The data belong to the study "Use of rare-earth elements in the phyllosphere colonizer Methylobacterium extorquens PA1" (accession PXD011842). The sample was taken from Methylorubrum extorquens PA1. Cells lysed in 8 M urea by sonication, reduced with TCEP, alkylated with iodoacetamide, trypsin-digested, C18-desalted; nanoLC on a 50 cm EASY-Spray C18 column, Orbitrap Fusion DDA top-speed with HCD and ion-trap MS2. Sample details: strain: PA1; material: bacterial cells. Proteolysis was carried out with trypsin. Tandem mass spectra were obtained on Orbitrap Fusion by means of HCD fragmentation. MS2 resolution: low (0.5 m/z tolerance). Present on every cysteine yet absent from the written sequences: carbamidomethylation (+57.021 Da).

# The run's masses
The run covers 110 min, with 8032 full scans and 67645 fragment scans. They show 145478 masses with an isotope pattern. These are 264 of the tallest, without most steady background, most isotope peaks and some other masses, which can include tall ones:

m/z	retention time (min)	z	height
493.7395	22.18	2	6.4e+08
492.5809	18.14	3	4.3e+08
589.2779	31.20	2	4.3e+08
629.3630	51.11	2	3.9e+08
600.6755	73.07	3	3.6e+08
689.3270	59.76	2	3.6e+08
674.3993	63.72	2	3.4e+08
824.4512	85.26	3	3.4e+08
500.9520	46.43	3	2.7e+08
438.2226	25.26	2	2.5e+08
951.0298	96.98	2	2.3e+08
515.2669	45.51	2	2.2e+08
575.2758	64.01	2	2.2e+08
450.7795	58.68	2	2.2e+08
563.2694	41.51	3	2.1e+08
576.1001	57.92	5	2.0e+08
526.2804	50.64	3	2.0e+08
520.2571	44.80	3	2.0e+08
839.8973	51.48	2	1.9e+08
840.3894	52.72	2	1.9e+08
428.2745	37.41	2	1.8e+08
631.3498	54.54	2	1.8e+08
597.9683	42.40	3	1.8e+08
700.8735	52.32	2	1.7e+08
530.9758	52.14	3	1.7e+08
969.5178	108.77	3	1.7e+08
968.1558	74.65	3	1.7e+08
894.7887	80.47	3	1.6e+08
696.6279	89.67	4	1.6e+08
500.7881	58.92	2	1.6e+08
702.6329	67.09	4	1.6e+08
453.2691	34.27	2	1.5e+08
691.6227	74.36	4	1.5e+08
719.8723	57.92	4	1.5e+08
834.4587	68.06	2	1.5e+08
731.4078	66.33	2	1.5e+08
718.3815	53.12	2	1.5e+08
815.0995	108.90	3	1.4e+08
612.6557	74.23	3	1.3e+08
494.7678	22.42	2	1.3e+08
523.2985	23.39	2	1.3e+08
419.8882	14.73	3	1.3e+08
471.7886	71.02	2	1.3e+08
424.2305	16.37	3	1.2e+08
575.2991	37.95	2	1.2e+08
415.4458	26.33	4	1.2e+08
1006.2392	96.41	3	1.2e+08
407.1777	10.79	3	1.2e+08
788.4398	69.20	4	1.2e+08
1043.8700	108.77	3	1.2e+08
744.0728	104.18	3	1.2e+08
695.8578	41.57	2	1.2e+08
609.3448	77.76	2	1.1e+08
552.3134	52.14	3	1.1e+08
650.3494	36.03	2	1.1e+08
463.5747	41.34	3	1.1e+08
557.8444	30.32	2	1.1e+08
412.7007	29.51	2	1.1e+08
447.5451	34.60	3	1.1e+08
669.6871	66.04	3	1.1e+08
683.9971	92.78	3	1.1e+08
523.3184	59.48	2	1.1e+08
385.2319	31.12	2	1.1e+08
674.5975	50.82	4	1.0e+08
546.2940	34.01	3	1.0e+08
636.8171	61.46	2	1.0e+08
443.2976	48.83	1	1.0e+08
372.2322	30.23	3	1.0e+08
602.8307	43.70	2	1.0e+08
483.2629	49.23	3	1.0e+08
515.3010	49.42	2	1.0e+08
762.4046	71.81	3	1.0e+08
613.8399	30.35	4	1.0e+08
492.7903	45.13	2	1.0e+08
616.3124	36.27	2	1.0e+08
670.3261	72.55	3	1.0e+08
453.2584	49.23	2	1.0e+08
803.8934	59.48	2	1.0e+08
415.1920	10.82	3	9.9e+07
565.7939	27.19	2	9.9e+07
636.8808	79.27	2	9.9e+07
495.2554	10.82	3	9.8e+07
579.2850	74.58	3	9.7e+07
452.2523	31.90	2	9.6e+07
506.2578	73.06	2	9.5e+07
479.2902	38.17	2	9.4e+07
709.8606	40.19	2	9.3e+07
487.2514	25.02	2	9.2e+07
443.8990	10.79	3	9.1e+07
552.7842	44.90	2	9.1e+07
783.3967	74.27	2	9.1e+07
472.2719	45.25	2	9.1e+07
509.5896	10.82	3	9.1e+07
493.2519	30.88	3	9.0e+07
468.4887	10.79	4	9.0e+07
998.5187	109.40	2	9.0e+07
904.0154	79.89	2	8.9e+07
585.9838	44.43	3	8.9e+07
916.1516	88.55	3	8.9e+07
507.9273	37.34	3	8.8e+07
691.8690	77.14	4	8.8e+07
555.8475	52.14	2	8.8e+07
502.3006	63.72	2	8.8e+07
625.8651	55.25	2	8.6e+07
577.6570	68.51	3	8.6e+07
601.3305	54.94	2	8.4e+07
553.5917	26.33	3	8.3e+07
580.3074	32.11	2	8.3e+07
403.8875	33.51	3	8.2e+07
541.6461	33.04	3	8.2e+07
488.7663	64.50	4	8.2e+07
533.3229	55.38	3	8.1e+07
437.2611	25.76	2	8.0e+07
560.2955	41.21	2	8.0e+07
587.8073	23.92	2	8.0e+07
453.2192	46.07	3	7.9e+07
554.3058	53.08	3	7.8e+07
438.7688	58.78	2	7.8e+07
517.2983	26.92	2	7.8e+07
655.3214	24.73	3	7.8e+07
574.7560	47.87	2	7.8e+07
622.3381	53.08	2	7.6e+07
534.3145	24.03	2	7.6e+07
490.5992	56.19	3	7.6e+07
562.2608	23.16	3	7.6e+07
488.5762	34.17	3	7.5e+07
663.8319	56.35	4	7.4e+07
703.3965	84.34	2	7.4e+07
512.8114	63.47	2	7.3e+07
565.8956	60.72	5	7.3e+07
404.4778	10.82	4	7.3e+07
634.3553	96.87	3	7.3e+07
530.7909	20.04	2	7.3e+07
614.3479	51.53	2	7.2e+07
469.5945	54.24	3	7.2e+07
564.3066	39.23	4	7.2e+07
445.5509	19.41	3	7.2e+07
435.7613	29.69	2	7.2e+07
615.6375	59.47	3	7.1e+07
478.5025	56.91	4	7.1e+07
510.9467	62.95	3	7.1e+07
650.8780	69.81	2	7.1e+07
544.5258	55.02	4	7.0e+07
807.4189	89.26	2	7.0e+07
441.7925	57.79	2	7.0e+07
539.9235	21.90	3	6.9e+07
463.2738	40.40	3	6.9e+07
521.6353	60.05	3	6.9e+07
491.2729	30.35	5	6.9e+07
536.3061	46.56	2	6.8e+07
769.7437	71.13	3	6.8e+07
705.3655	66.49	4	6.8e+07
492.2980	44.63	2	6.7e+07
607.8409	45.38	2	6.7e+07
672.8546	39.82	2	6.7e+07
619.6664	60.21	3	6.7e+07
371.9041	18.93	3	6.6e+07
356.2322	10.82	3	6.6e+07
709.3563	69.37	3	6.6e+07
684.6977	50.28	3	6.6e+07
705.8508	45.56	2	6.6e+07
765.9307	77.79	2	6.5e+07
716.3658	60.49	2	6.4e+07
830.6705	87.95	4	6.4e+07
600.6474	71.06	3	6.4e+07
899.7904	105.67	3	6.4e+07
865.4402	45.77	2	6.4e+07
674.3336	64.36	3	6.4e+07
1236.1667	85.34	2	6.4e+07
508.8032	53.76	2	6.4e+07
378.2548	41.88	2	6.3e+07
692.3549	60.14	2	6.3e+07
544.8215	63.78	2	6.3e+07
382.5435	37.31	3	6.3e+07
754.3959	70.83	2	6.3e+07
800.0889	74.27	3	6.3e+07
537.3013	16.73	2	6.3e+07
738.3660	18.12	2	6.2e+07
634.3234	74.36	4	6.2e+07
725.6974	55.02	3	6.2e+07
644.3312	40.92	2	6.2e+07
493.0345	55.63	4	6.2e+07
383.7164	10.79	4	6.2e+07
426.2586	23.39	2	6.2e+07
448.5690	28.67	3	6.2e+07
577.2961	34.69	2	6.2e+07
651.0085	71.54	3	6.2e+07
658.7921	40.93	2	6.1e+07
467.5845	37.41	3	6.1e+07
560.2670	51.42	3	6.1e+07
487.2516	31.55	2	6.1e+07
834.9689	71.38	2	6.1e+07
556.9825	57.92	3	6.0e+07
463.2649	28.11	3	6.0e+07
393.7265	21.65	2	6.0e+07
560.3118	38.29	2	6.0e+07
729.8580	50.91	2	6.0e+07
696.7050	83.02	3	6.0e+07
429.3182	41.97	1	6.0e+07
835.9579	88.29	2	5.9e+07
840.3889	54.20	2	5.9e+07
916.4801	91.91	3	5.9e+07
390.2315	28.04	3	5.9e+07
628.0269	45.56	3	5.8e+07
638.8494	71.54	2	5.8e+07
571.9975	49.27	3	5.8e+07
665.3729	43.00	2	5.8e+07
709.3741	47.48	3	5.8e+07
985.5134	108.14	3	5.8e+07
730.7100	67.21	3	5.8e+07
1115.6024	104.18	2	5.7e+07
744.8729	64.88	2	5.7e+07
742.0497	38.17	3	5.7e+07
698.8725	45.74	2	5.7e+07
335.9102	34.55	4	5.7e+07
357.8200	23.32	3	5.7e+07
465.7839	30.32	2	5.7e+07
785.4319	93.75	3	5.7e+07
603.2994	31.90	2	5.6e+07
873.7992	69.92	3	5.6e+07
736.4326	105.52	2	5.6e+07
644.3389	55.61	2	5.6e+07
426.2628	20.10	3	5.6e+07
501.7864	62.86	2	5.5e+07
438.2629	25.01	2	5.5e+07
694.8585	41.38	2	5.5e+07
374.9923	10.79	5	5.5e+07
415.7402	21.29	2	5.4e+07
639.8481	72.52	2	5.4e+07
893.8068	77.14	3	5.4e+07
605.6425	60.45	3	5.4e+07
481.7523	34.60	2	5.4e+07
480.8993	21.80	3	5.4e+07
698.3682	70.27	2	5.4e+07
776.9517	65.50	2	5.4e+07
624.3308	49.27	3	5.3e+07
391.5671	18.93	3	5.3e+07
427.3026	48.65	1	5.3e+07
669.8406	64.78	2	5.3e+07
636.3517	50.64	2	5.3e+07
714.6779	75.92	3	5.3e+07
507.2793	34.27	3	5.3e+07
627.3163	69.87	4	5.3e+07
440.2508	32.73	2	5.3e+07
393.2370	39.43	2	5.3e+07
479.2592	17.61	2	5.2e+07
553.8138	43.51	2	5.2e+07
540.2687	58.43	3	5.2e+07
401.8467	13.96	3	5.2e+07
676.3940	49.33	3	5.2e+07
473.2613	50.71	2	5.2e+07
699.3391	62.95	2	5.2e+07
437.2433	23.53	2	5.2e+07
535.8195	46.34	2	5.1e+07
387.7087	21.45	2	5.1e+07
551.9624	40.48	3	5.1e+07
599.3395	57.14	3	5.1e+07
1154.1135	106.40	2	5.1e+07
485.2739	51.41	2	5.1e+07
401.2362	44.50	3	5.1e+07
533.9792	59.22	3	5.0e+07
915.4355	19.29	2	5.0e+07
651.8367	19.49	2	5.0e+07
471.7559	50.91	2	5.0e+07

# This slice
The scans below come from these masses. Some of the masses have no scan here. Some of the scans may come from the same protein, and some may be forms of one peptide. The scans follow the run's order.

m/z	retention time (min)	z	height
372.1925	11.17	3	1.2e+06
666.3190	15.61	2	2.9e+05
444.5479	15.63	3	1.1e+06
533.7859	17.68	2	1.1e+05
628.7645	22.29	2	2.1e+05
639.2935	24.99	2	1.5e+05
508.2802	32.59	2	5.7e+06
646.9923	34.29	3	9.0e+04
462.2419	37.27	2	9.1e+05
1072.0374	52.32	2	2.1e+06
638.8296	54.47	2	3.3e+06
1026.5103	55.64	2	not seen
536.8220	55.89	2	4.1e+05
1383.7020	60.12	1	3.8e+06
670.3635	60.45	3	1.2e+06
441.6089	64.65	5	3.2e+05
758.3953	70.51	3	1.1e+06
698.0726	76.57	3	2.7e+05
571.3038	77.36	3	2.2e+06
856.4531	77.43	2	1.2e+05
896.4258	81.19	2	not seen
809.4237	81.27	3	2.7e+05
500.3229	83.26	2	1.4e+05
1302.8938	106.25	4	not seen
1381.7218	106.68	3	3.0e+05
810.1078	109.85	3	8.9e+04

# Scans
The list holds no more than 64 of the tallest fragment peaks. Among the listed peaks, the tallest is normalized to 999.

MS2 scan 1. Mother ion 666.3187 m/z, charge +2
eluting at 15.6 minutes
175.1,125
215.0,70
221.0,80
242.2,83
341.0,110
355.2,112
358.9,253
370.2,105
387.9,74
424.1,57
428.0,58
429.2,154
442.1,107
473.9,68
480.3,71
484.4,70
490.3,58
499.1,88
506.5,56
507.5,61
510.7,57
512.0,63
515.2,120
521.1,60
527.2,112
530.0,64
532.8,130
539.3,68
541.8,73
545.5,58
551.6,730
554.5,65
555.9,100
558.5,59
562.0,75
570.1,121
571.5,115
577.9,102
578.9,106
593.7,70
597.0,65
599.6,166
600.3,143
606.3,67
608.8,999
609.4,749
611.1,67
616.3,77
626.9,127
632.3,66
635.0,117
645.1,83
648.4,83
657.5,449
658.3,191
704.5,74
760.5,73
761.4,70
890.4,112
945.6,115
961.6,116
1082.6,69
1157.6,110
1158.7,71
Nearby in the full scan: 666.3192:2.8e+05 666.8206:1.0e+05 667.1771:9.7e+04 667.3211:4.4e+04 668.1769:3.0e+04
Candidate: DDRNAGSSSPIGR (prob. 0.99)
Annotation:
175.1	y1
370.2	b3-NH3
442.1	y4
484.4	b4-NH3
551.6	y11^2
554.5	b5-H2O
608.8	y12^2
616.3	y6
657.5	p-H2O^2
760.5	y8
890.4	b9
945.6	y10
1082.6	b11-H2O
1157.6	b12
1158.7	b12+i

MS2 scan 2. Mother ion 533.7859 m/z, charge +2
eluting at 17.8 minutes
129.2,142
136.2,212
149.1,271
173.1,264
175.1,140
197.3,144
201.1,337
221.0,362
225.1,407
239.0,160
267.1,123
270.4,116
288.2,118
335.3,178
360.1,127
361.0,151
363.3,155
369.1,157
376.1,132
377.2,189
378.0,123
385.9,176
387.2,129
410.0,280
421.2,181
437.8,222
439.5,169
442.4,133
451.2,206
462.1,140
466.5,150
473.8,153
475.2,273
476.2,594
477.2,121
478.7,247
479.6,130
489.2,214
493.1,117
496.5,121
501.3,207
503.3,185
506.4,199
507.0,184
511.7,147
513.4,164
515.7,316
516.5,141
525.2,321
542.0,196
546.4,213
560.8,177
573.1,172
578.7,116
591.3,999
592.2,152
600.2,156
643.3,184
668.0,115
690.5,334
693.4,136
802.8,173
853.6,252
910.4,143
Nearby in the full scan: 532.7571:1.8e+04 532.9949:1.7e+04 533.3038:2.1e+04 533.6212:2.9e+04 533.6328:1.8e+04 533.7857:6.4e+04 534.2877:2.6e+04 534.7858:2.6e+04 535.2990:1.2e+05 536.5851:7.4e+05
Candidate: GRYVDVTTR (prob. 0.98)
Annotation:
136.2	imm(Y)
175.1	y1
360.1	b3-NH3 or y3-NH3
377.2	y3 or b3
476.2	y4
477.2	y4+i
525.2	p-H2O^2
591.3	y5
592.2	y5+i
690.5	y6
853.6	y7

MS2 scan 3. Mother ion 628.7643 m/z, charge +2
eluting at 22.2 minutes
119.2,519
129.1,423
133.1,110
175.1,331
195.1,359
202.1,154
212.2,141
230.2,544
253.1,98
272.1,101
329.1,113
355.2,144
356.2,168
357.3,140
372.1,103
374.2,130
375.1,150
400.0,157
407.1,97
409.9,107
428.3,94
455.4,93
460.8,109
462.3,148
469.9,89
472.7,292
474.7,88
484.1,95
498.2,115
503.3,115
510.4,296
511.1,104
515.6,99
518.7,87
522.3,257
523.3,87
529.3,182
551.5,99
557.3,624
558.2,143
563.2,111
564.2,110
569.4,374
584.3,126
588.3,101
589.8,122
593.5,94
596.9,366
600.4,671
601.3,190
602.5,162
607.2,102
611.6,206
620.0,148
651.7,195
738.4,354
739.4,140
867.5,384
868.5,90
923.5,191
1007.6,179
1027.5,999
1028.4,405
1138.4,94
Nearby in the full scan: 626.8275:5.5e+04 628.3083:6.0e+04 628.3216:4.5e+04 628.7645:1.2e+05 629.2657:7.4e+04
Candidate: TQCESEFAER (prob. 0.99)
Annotation:
175.1	y1
202.1	a2
212.2	b2-H2O
230.2	b2
372.1	b3-H2O
375.1	y3
522.3	y4
523.3	y4+i
569.4	y9-H2O^2
588.3	b5-H2O
620.0	p-H2O^2
738.4	y6
739.4	y6+i
867.5	y7
868.5	y7+i
1027.5	y8
1028.4	y8+i

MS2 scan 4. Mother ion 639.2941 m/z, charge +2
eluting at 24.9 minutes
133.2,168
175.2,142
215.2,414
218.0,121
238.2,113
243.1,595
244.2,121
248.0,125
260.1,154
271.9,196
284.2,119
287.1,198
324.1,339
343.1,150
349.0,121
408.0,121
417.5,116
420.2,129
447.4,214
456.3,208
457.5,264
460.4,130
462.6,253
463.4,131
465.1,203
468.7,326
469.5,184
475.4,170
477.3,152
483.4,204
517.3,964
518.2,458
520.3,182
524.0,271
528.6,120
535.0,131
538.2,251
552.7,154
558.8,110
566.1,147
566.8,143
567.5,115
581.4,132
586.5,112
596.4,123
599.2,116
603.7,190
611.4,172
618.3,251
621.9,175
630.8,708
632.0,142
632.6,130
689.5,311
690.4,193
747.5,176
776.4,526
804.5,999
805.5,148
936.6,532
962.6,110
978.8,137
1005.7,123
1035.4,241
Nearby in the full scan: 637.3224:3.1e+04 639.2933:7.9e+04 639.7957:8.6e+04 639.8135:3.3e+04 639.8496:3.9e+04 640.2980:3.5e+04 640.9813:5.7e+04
Candidate: EIVCSGDPASSR (prob. 0.99)
Annotation:
175.2	y1
215.2	a2
243.1	b2
324.1	b3-H2O
349.0	y3
420.2	y4
468.7	y9^2
517.3	y5
689.5	y7
776.4	y8
936.6	y9
1035.4	y10

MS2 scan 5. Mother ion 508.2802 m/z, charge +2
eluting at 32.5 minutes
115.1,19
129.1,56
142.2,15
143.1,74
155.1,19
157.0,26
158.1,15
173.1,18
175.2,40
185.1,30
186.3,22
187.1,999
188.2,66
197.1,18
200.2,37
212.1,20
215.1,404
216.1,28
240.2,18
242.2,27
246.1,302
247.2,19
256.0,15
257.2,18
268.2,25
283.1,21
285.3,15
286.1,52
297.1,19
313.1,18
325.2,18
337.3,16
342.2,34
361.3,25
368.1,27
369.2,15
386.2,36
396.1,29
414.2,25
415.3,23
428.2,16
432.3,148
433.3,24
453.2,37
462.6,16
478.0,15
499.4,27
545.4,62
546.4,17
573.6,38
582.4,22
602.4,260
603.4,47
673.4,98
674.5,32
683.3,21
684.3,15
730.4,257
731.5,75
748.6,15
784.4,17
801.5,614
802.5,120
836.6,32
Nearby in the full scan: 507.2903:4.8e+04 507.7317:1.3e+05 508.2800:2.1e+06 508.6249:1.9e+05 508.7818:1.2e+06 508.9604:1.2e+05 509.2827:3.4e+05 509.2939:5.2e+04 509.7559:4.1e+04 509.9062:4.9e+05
Candidate: TLAGAGIADAR (prob. 0.99)
Annotation:
175.2	y1
187.1	a2
215.1	b2
246.1	y2
268.2	b3-H2O
286.1	b3
361.3	y3
432.3	y4
433.3	y4+i
453.2	b6-H2O
499.4	p-H2O^2
545.4	y5
546.4	y5+i
602.4	y6
603.4	y6+i
673.4	y7
674.5	y7+i
730.4	y8
731.5	y8+i
801.5	y9
802.5	y9+i

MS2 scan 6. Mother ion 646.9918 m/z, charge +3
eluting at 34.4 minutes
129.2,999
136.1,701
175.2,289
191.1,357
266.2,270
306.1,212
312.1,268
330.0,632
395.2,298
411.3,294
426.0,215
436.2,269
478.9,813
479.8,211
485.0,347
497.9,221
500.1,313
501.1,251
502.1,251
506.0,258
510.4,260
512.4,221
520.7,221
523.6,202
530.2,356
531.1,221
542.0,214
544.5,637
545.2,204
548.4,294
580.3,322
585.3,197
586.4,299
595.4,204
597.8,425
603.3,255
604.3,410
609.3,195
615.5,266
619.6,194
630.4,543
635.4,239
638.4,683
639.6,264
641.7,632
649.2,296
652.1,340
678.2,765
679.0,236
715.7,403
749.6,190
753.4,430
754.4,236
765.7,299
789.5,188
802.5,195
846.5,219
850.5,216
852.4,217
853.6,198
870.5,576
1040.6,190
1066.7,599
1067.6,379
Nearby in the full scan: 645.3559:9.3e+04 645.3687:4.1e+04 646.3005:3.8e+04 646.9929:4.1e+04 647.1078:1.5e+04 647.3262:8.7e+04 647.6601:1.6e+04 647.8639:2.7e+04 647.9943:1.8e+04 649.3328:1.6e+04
Candidate: AEYLREHGMVDQVVHR (prob. 0.99)
Annotation:
136.1	imm(Y)
175.2	y1
312.1	y2
411.3	y3
478.9	b8^2
510.4	y4
544.5	b9^2
580.3	y14^3 or y10-H2O^2
638.4	y5
639.6	y5+i
715.7	b12^2
753.4	y6
754.4	y6+i
852.4	y7
1040.6	y9

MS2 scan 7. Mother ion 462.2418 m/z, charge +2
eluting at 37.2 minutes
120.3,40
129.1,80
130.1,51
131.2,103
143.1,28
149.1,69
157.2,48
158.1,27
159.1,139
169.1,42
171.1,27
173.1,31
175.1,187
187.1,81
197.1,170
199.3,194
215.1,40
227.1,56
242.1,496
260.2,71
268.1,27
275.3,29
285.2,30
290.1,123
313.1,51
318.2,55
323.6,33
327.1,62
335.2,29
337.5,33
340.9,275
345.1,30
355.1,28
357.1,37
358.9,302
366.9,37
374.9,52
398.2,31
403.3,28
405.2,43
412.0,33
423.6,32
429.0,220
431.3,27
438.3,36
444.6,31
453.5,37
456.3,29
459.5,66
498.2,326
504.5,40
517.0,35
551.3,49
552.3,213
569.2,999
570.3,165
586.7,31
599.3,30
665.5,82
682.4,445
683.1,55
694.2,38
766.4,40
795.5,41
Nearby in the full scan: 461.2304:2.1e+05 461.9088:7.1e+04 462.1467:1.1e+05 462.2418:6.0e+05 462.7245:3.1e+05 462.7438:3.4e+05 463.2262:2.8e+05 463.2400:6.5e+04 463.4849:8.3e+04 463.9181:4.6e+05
Candidate: GALIAYCR (prob. 0.99)
Annotation:
129.1	b2
157.2	y1-H2O
175.1	y1
242.1	b3
318.2	y2-NH3
335.2	y2
498.2	y3
551.3	y4-H2O
552.3	y4-NH3
569.2	y4
570.3	y4+i
682.4	y5
795.5	y6

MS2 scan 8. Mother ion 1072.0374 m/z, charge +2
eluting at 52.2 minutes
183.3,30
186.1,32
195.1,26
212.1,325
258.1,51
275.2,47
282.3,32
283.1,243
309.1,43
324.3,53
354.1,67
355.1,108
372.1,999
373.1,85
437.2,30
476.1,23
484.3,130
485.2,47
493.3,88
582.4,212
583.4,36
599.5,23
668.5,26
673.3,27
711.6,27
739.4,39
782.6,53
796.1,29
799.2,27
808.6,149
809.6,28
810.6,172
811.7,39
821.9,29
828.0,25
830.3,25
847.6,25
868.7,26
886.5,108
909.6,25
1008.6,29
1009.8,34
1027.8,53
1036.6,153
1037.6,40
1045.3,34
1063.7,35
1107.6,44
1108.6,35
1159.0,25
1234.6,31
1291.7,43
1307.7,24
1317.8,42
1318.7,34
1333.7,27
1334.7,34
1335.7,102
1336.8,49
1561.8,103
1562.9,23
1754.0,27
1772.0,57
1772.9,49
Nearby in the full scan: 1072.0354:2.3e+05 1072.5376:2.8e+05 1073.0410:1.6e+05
Candidate: RTPEPGTAPEPTTPEPLPNAA (prob. 0.99)
Annotation:
275.2	y3
354.1	y4-H2O
355.1	b3 or y4-NH3
372.1	y4
373.1	y4+i
484.3	b4
582.4	y6
583.4	y6+i
739.4	b7
782.6	a8
808.6	y8
809.6	y8+i
810.6	b8
811.7	b8+i
886.5	b17^2
909.6	y9
1008.6	a10
1036.6	b10
1037.6	b10+i
1107.6	y11
1108.6	y11+i
1234.6	b12
1307.7	a13
1317.8	b13-H2O
1333.7	y13
1335.7	b13
1336.8	b13+i
1561.8	b15
1754.0	b17-H2O
1772.0	b17
1772.9	b17+i

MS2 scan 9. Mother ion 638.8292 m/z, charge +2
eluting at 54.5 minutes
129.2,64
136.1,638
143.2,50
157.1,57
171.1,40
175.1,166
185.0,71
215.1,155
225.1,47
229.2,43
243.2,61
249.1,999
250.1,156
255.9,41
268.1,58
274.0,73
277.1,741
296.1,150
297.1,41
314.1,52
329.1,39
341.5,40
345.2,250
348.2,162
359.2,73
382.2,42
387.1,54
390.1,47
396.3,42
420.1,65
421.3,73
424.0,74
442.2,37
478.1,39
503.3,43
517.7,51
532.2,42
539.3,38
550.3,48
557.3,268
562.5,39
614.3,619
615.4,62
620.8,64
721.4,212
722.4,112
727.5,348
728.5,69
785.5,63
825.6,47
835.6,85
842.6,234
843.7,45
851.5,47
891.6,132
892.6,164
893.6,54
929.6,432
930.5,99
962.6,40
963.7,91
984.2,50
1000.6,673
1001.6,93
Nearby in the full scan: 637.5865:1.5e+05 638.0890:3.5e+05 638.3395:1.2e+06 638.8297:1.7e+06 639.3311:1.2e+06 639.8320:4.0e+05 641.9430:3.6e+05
Candidate: YLASDLGPDGIR (prob. 0.99)
Annotation:
157.1	y1-H2O
175.1	y1
249.1	a2
277.1	b2
345.2	y3
348.2	b3
442.2	y4-H2O
532.2	b5-H2O
539.3	y5-H2O
550.3	b5
557.3	y5
614.3	y6
615.4	y6+i
727.5	y7
728.5	y7+i
842.6	y8
843.7	y8+i
929.6	y9
930.5	y9+i
1000.6	y10
1001.6	y10+i

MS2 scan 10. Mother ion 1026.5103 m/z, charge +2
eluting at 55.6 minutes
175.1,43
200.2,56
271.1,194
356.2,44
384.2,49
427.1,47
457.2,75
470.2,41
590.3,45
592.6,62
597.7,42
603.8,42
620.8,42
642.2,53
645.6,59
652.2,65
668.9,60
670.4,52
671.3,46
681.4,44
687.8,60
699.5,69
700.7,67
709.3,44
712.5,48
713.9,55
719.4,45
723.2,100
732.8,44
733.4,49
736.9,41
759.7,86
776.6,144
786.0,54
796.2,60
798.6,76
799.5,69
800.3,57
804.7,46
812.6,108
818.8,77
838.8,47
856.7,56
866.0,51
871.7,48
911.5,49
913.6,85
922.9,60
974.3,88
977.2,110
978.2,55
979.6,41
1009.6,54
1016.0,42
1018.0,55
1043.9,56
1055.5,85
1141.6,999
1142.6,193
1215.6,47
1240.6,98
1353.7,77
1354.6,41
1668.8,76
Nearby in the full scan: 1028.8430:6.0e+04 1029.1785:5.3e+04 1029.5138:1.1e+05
Candidate: AQALADELVPMHGEGSVTAR (prob. 0.99)
Annotation:
175.1	y1
200.2	b2
271.1	b3
356.2	a4
384.2	b4
590.3	y6
620.8	y12^2
681.4	b7-H2O
699.5	b7
719.4	y7
776.6	y8
812.6	b8
911.5	b9
913.6	y9
1141.6	y11
1142.6	y11+i
1240.6	y12
1353.7	y13
1354.6	y13+i
1668.8	y16

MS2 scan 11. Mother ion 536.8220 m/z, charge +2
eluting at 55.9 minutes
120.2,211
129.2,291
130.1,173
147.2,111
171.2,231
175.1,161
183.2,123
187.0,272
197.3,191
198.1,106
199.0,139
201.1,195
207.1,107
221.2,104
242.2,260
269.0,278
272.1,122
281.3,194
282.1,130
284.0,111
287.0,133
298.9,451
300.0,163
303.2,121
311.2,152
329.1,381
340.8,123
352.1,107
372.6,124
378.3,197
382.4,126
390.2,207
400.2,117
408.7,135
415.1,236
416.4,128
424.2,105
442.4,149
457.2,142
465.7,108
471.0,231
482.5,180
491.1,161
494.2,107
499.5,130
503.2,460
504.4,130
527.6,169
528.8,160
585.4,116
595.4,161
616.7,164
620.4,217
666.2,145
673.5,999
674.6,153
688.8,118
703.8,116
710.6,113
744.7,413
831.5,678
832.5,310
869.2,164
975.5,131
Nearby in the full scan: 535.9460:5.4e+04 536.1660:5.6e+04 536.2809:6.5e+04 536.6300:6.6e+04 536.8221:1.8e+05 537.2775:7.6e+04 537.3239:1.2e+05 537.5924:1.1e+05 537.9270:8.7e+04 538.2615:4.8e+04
Candidate: GALSAGILSGVK (prob. 0.99)
Annotation:
129.2	b2 or y1-H2O
147.2	y1
242.2	b3
303.2	y3
311.2	b4-H2O
329.1	b4
390.2	y4
400.2	b5
416.4	y9^2
457.2	b6
503.2	y5
504.4	y5+i
673.5	y7
674.6	y7+i
744.7	y8
831.5	y9
832.5	y9+i

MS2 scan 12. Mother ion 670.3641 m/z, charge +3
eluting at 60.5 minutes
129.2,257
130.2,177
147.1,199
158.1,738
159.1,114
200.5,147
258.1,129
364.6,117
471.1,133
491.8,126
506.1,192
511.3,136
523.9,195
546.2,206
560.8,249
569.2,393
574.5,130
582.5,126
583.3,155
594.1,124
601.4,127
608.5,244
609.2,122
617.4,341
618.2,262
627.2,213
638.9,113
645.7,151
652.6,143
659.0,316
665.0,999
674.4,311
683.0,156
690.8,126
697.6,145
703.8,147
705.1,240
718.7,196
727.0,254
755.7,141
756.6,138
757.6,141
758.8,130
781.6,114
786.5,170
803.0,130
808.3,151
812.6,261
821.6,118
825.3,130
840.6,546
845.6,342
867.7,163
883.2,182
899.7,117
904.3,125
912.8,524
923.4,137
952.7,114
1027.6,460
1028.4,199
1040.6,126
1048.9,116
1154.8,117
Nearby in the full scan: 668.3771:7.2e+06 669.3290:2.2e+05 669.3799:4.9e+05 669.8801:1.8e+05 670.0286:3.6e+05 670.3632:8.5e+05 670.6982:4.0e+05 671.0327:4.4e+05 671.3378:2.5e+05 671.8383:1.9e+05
Candidate: RGLIMGVANDHSIAWGIAK (prob. 0.90)
Annotation:
129.2	a1 or y1-H2O
147.1	y1
159.1	imm(W)
364.6	b7^2
491.8	y9^2
617.4	b12-H2O^2
718.7	b14^2
845.6	y8
1027.6	b10
1028.4	b10+i

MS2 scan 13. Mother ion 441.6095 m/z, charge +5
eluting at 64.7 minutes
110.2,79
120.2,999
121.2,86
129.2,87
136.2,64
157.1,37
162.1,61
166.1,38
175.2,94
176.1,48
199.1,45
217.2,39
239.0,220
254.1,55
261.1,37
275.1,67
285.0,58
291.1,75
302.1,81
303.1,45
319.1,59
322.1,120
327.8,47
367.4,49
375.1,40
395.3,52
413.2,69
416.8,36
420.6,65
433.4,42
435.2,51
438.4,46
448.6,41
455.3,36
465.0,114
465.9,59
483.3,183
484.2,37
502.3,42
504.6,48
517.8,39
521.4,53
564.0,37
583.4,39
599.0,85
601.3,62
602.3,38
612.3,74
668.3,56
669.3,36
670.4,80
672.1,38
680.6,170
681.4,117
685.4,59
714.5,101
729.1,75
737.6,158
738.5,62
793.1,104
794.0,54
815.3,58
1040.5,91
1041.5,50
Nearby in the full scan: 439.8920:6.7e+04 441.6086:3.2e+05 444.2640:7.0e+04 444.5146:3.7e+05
Candidate: no peptide assigned

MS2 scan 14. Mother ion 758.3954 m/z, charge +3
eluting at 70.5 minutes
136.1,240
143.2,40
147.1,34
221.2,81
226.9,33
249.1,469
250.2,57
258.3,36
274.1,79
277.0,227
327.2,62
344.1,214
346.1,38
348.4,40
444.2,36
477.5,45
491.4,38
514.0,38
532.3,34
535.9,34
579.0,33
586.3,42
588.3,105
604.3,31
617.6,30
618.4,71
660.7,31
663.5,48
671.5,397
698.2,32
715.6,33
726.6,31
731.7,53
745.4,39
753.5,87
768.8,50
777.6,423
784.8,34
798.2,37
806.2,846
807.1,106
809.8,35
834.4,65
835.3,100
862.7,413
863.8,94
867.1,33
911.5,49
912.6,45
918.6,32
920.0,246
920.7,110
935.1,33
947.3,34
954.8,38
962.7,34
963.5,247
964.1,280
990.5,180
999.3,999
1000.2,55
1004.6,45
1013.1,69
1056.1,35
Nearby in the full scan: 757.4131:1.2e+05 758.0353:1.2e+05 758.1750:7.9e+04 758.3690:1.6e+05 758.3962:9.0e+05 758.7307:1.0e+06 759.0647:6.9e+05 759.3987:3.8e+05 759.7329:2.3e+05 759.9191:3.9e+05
Candidate: YLASDLGPDGIRVNALSAGPMR (prob. 0.99)
Annotation:
136.1	imm(Y)
249.1	a2
277.0	b2
348.4	b3
586.3	y11^2
618.4	y6
671.5	y13^2
777.6	y15^2
806.2	y16^2
862.7	y17^2
920.0	y18^2
963.5	y19^2
990.5	y20-NH3^2 or y20-H2O^2
999.3	y20^2

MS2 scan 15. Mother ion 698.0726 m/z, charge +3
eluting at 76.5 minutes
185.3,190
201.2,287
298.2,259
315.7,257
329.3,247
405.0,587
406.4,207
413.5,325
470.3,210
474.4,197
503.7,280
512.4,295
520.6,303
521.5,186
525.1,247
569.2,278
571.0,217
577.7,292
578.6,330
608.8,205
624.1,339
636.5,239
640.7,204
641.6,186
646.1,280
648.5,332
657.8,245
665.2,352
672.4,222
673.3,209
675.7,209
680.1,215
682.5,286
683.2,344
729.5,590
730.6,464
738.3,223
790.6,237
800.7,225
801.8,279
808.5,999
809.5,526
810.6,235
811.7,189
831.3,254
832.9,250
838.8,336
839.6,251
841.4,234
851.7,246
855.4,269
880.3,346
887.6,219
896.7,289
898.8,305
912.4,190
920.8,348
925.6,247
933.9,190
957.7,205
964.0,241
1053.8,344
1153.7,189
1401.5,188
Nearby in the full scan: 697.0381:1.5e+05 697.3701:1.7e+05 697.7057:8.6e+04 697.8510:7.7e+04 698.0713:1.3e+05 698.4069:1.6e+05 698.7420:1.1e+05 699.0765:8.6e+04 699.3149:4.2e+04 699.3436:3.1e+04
Candidate: RSLTLTGPLTDEPAPVALLK (prob. 0.90)
Annotation:
329.3	a3
405.0	y8^2
413.5	b8^2
470.3	b9^2
520.6	b10^2
577.7	y11^2
578.6	b11^2
640.7	y6
672.4	b6
682.5	y13^2 or b13-H2O^2
729.5	b7
790.6	y8-H2O
808.5	y8
809.5	y8+i
851.7	b17-H2O^2
1153.7	y11

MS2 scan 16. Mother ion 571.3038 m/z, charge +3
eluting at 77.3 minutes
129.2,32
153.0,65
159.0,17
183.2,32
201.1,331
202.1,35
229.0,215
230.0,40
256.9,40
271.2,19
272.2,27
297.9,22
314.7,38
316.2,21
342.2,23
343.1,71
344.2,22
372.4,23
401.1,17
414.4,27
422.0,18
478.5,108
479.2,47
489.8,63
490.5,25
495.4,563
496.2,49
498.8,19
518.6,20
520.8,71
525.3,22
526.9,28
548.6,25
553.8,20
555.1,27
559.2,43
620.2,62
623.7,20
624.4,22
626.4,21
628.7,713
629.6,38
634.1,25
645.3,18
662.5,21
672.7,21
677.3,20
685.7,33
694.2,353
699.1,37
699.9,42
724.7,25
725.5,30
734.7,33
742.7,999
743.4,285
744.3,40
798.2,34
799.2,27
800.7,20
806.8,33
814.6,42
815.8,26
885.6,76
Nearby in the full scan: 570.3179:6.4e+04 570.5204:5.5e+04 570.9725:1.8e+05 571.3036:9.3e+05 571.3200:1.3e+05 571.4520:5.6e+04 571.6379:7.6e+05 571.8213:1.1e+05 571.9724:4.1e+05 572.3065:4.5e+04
Candidate: VEPMNWISEVVRPR (prob. 0.99)
Annotation:
159.0	imm(W)
201.1	a2
229.0	b2
272.2	y2
478.5	y8^2
495.4	y12^3
626.4	y5
628.7	y10^2
694.2	y11^2
742.7	y12^2

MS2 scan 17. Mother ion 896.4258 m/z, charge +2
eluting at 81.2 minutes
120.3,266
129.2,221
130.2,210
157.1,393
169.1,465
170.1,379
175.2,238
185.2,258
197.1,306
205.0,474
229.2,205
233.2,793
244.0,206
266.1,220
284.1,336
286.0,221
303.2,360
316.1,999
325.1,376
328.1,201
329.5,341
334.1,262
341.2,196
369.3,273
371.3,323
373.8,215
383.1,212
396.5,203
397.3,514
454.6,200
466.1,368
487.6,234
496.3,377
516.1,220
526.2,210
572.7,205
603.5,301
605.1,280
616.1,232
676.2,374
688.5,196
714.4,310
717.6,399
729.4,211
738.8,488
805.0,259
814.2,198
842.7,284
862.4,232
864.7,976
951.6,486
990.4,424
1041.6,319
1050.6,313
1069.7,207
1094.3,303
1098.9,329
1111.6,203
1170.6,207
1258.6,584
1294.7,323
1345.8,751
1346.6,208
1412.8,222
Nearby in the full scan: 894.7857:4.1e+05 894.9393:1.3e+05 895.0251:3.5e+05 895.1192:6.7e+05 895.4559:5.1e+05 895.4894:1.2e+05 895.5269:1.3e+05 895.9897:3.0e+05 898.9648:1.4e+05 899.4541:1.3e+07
Candidate: TMTISCFSFTEIAQR (prob. 0.99)
Annotation:
120.3	imm(F)
157.1	y1-H2O
175.2	y1
205.0	a2
233.2	b2
303.2	y2
334.1	b3
487.6	y4
717.6	y6
864.7	y7
951.6	y8
1098.9	y9
1258.6	y10
1345.8	y11
1346.6	y11+i

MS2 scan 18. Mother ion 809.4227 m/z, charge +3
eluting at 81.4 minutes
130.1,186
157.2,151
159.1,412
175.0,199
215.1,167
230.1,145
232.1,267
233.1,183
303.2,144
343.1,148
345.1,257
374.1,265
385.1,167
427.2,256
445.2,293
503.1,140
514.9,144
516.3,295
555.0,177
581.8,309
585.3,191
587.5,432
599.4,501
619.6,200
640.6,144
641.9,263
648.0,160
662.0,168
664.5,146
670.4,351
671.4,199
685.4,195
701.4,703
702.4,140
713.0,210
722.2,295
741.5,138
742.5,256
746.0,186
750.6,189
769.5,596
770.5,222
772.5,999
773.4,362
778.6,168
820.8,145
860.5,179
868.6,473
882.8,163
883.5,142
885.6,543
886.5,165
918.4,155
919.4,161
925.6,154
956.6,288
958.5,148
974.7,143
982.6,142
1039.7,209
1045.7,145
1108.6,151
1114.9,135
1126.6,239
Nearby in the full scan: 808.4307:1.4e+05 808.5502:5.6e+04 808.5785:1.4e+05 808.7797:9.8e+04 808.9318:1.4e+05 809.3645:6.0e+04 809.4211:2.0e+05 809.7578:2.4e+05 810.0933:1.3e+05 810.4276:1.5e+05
Candidate: RDEVVAVVGGGSWGTALANAAAAAGR (prob. 0.99)
Annotation:
157.2	y1-H2O
159.1	imm(W)
175.0	y1
232.1	y2
303.2	y3
445.2	y5
516.3	y6
587.5	y7
599.4	b5
648.0	b13-H2O^2
670.4	b6
671.4	b6+i
685.4	b14^2 or y15-H2O^2
701.4	y8
702.4	y8+i
741.5	a7
742.5	y17-H2O^2
769.5	b7
770.5	b7+i
772.5	y9
773.4	y9+i
868.6	b8
885.6	y10
886.5	y10+i
925.6	b9
956.6	y11
982.6	b10
1108.6	b12-H2O
1126.6	b12 or b25^2

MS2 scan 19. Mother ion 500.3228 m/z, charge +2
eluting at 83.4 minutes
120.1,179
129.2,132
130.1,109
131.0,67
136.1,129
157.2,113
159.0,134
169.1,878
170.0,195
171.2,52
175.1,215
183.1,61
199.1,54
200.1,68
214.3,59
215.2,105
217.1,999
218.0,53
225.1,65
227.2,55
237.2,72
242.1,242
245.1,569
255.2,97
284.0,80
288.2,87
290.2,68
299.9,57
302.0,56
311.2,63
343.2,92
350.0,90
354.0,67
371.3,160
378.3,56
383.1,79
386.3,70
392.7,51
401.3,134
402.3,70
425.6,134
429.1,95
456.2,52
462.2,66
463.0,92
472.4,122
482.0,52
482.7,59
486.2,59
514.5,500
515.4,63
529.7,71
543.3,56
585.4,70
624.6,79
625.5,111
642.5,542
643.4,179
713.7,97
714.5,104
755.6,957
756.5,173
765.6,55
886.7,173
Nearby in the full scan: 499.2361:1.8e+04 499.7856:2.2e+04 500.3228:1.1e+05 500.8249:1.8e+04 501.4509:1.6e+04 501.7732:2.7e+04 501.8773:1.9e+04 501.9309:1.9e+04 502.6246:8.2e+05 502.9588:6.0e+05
Candidate: LMLQLLLR (prob. 0.99)
Annotation:
157.2	y1-H2O
175.1	y1
217.1	a2
227.2	b2-H2O
245.1	b2
288.2	y2
378.3	y6^2
401.3	y3
486.2	b4
514.5	y4
515.4	y4+i
625.5	y5-NH3
642.5	y5
643.4	y5+i
755.6	y6
756.5	y6+i
886.7	y7

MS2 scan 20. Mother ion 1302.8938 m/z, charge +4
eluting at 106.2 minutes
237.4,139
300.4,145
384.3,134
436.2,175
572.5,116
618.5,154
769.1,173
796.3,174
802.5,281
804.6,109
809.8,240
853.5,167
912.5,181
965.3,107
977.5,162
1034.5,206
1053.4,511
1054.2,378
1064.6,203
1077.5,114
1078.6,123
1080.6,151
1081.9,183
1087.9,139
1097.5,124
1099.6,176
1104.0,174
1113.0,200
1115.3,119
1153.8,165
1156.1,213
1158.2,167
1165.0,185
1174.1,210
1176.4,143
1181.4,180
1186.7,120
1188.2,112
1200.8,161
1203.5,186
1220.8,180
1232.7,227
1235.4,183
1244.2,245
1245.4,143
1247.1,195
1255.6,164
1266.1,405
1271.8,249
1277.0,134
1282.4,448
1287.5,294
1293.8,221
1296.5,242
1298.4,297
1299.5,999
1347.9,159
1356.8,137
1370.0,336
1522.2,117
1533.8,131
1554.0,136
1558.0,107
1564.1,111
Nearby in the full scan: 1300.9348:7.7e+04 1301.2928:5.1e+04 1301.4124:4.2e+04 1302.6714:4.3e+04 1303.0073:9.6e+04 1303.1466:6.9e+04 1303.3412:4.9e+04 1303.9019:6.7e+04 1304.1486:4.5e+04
Candidate: no reliable match

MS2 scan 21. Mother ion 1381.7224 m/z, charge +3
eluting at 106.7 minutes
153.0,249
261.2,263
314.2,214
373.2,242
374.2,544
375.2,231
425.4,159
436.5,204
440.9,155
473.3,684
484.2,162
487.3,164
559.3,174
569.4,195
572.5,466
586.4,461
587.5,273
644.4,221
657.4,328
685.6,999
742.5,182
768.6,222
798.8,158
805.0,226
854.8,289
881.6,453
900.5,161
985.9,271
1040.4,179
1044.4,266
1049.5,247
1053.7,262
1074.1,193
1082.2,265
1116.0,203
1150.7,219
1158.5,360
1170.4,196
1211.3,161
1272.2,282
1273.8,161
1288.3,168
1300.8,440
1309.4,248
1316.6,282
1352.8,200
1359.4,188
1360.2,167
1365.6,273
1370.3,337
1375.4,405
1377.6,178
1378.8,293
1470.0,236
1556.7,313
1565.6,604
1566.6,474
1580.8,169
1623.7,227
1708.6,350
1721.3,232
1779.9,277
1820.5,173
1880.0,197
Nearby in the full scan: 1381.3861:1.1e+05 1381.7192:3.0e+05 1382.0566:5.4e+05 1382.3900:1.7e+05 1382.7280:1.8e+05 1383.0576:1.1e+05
Candidate: LPYIVVLTNPTTGGVTASYAMLGDVHLAEPGALICFAGPR at M+1 (prob. 0.35) or LPYIVVLTN[Deamidated]PTTGGVTASYAMLGDVHLAEPGALICFAGPR (prob. 0.05)
Annotation for the leading candidate:
374.2	b3
487.3	b4
586.4	b5
644.4	y12^2
685.6	b6
798.8	b7
805.0	y15^2
854.8	y16^2
881.6	b8-H2O
1053.7	y20-H2O^2
1082.2	y32^3
1158.5	y11
1309.4	y25^2
1352.8	b13-NH3
1375.4	p-H2O^3
1565.6	y31^2
1880.0	y18

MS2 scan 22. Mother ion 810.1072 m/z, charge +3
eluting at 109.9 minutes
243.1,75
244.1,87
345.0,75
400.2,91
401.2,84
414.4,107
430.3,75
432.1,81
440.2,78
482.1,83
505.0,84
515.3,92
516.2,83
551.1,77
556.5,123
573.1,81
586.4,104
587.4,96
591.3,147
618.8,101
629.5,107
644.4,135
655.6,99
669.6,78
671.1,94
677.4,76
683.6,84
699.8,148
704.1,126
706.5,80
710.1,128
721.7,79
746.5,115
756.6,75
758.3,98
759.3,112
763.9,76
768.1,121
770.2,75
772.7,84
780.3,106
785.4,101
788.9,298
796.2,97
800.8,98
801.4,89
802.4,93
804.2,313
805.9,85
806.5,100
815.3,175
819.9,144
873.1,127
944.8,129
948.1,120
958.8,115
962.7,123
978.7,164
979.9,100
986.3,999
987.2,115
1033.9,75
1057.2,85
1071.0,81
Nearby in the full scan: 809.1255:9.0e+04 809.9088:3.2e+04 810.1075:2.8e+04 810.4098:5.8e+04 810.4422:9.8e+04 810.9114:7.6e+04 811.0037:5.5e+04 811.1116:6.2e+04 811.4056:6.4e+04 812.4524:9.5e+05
Candidate: no confident match

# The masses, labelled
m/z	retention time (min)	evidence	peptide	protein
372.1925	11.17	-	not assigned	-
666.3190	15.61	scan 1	DDRNAGSSSPIGR	TFIIS helical bundle-like domain containing protein (A0A1S1P393)
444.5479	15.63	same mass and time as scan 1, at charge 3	DDRNAGSSSPIGR	TFIIS helical bundle-like domain containing protein (A0A1S1P393)
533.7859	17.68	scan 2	GRYVDVTTR	fabI
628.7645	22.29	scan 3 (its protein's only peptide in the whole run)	TQCESEFAER	dTDP-4-dehydrorhamnose 3,5-epimerase (A0AAX3WHI2) (rests on one peptide)
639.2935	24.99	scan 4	EIVCSGDPASSR	PBP1A family penicillin-binding protein (A0AAX3WGP0)
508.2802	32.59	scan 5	TLAGAGIADAR	fabI
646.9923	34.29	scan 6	AEYLREHGMVDQVVHR	accD
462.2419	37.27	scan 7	GALIAYCR	Putative 3-oxoacyl-[acyl-carrier-protein] reductase (FabG-like) (A0A2N9AJ21)
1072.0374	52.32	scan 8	RTPEPGTAPEPTTPEPLPNAA	accD
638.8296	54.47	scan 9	YLASDLGPDGIR	fabI
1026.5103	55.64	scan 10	AQALADELVPMHGEGSVTAR	Putative 3-oxoacyl-[acyl-carrier-protein] reductase (FabG-like) (A0A2N9AJ21)
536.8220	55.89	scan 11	GALSAGILSGVK	L-asparaginase (A0A1S1P1M8)
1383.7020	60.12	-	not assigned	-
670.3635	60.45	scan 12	RGLIMGVANDHSIAWGIAK	fabI
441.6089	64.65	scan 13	not assigned	-
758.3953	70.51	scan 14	YLASDLGPDGIRVNALSAGPMR	fabI
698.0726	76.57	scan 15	RSLTLTGPLTDEPAPVALLK	L-asparaginase (A0A1S1P1M8)
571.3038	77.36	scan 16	VEPMNWISEVVRPR	accD
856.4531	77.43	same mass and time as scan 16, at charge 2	VEPMNWISEVVRPR	accD
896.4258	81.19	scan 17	TMTISCFSFTEIAQR	fabI
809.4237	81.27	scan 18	RDEVVAVVGGGSWGTALANAAAAAGR	gpsA
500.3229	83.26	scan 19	LMLQLLLR	L-asparaginase (A0A1S1P1M8)
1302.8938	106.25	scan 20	not assigned	-
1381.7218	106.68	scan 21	LPYIVVLTNPTTGGVTASYAMLGDVHLAEPGALICFAGPR at M+1 (only a guess)	accD, if the peptide is right
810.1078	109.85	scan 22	not assigned	-

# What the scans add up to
- Scans 2, 5, 9, 12, 14 and 17: 6 peptides of Enoyl-[acyl-carrier-protein] reductase [NADH] (fabI, A0A1S1PBD6, Methylorubrum extorquens). These scans cover residues 9-27, 104-112, 118-132 and 174-206 of its 276 residues.
- Scans 6, 8 and 16: 3 peptides of Acetyl-coenzyme A carboxylase carboxyl transferase subunit beta (accD, A9VWE8, Methylorubrum extorquens). These scans cover residues 2-15, 253-268 and 287-307 of its 307 residues. Scan 21 may belong here too.
- Scans 7 and 10: 2 peptides of Putative 3-oxoacyl-[acyl-carrier-protein] reductase (FabG-like) (TK0001_0765, A0A2N9AJ21, Methylorubrum extorquens). These scans cover residues 47-66 and 164-171 of its 257 residues.
- Scans 11, 15 and 19: 3 peptides of L-asparaginase (BK022_18130, A0A1S1P1M8, Methylorubrum extorquens). These scans cover residues 195-214, 291-302 and 305-312 of its 327 residues.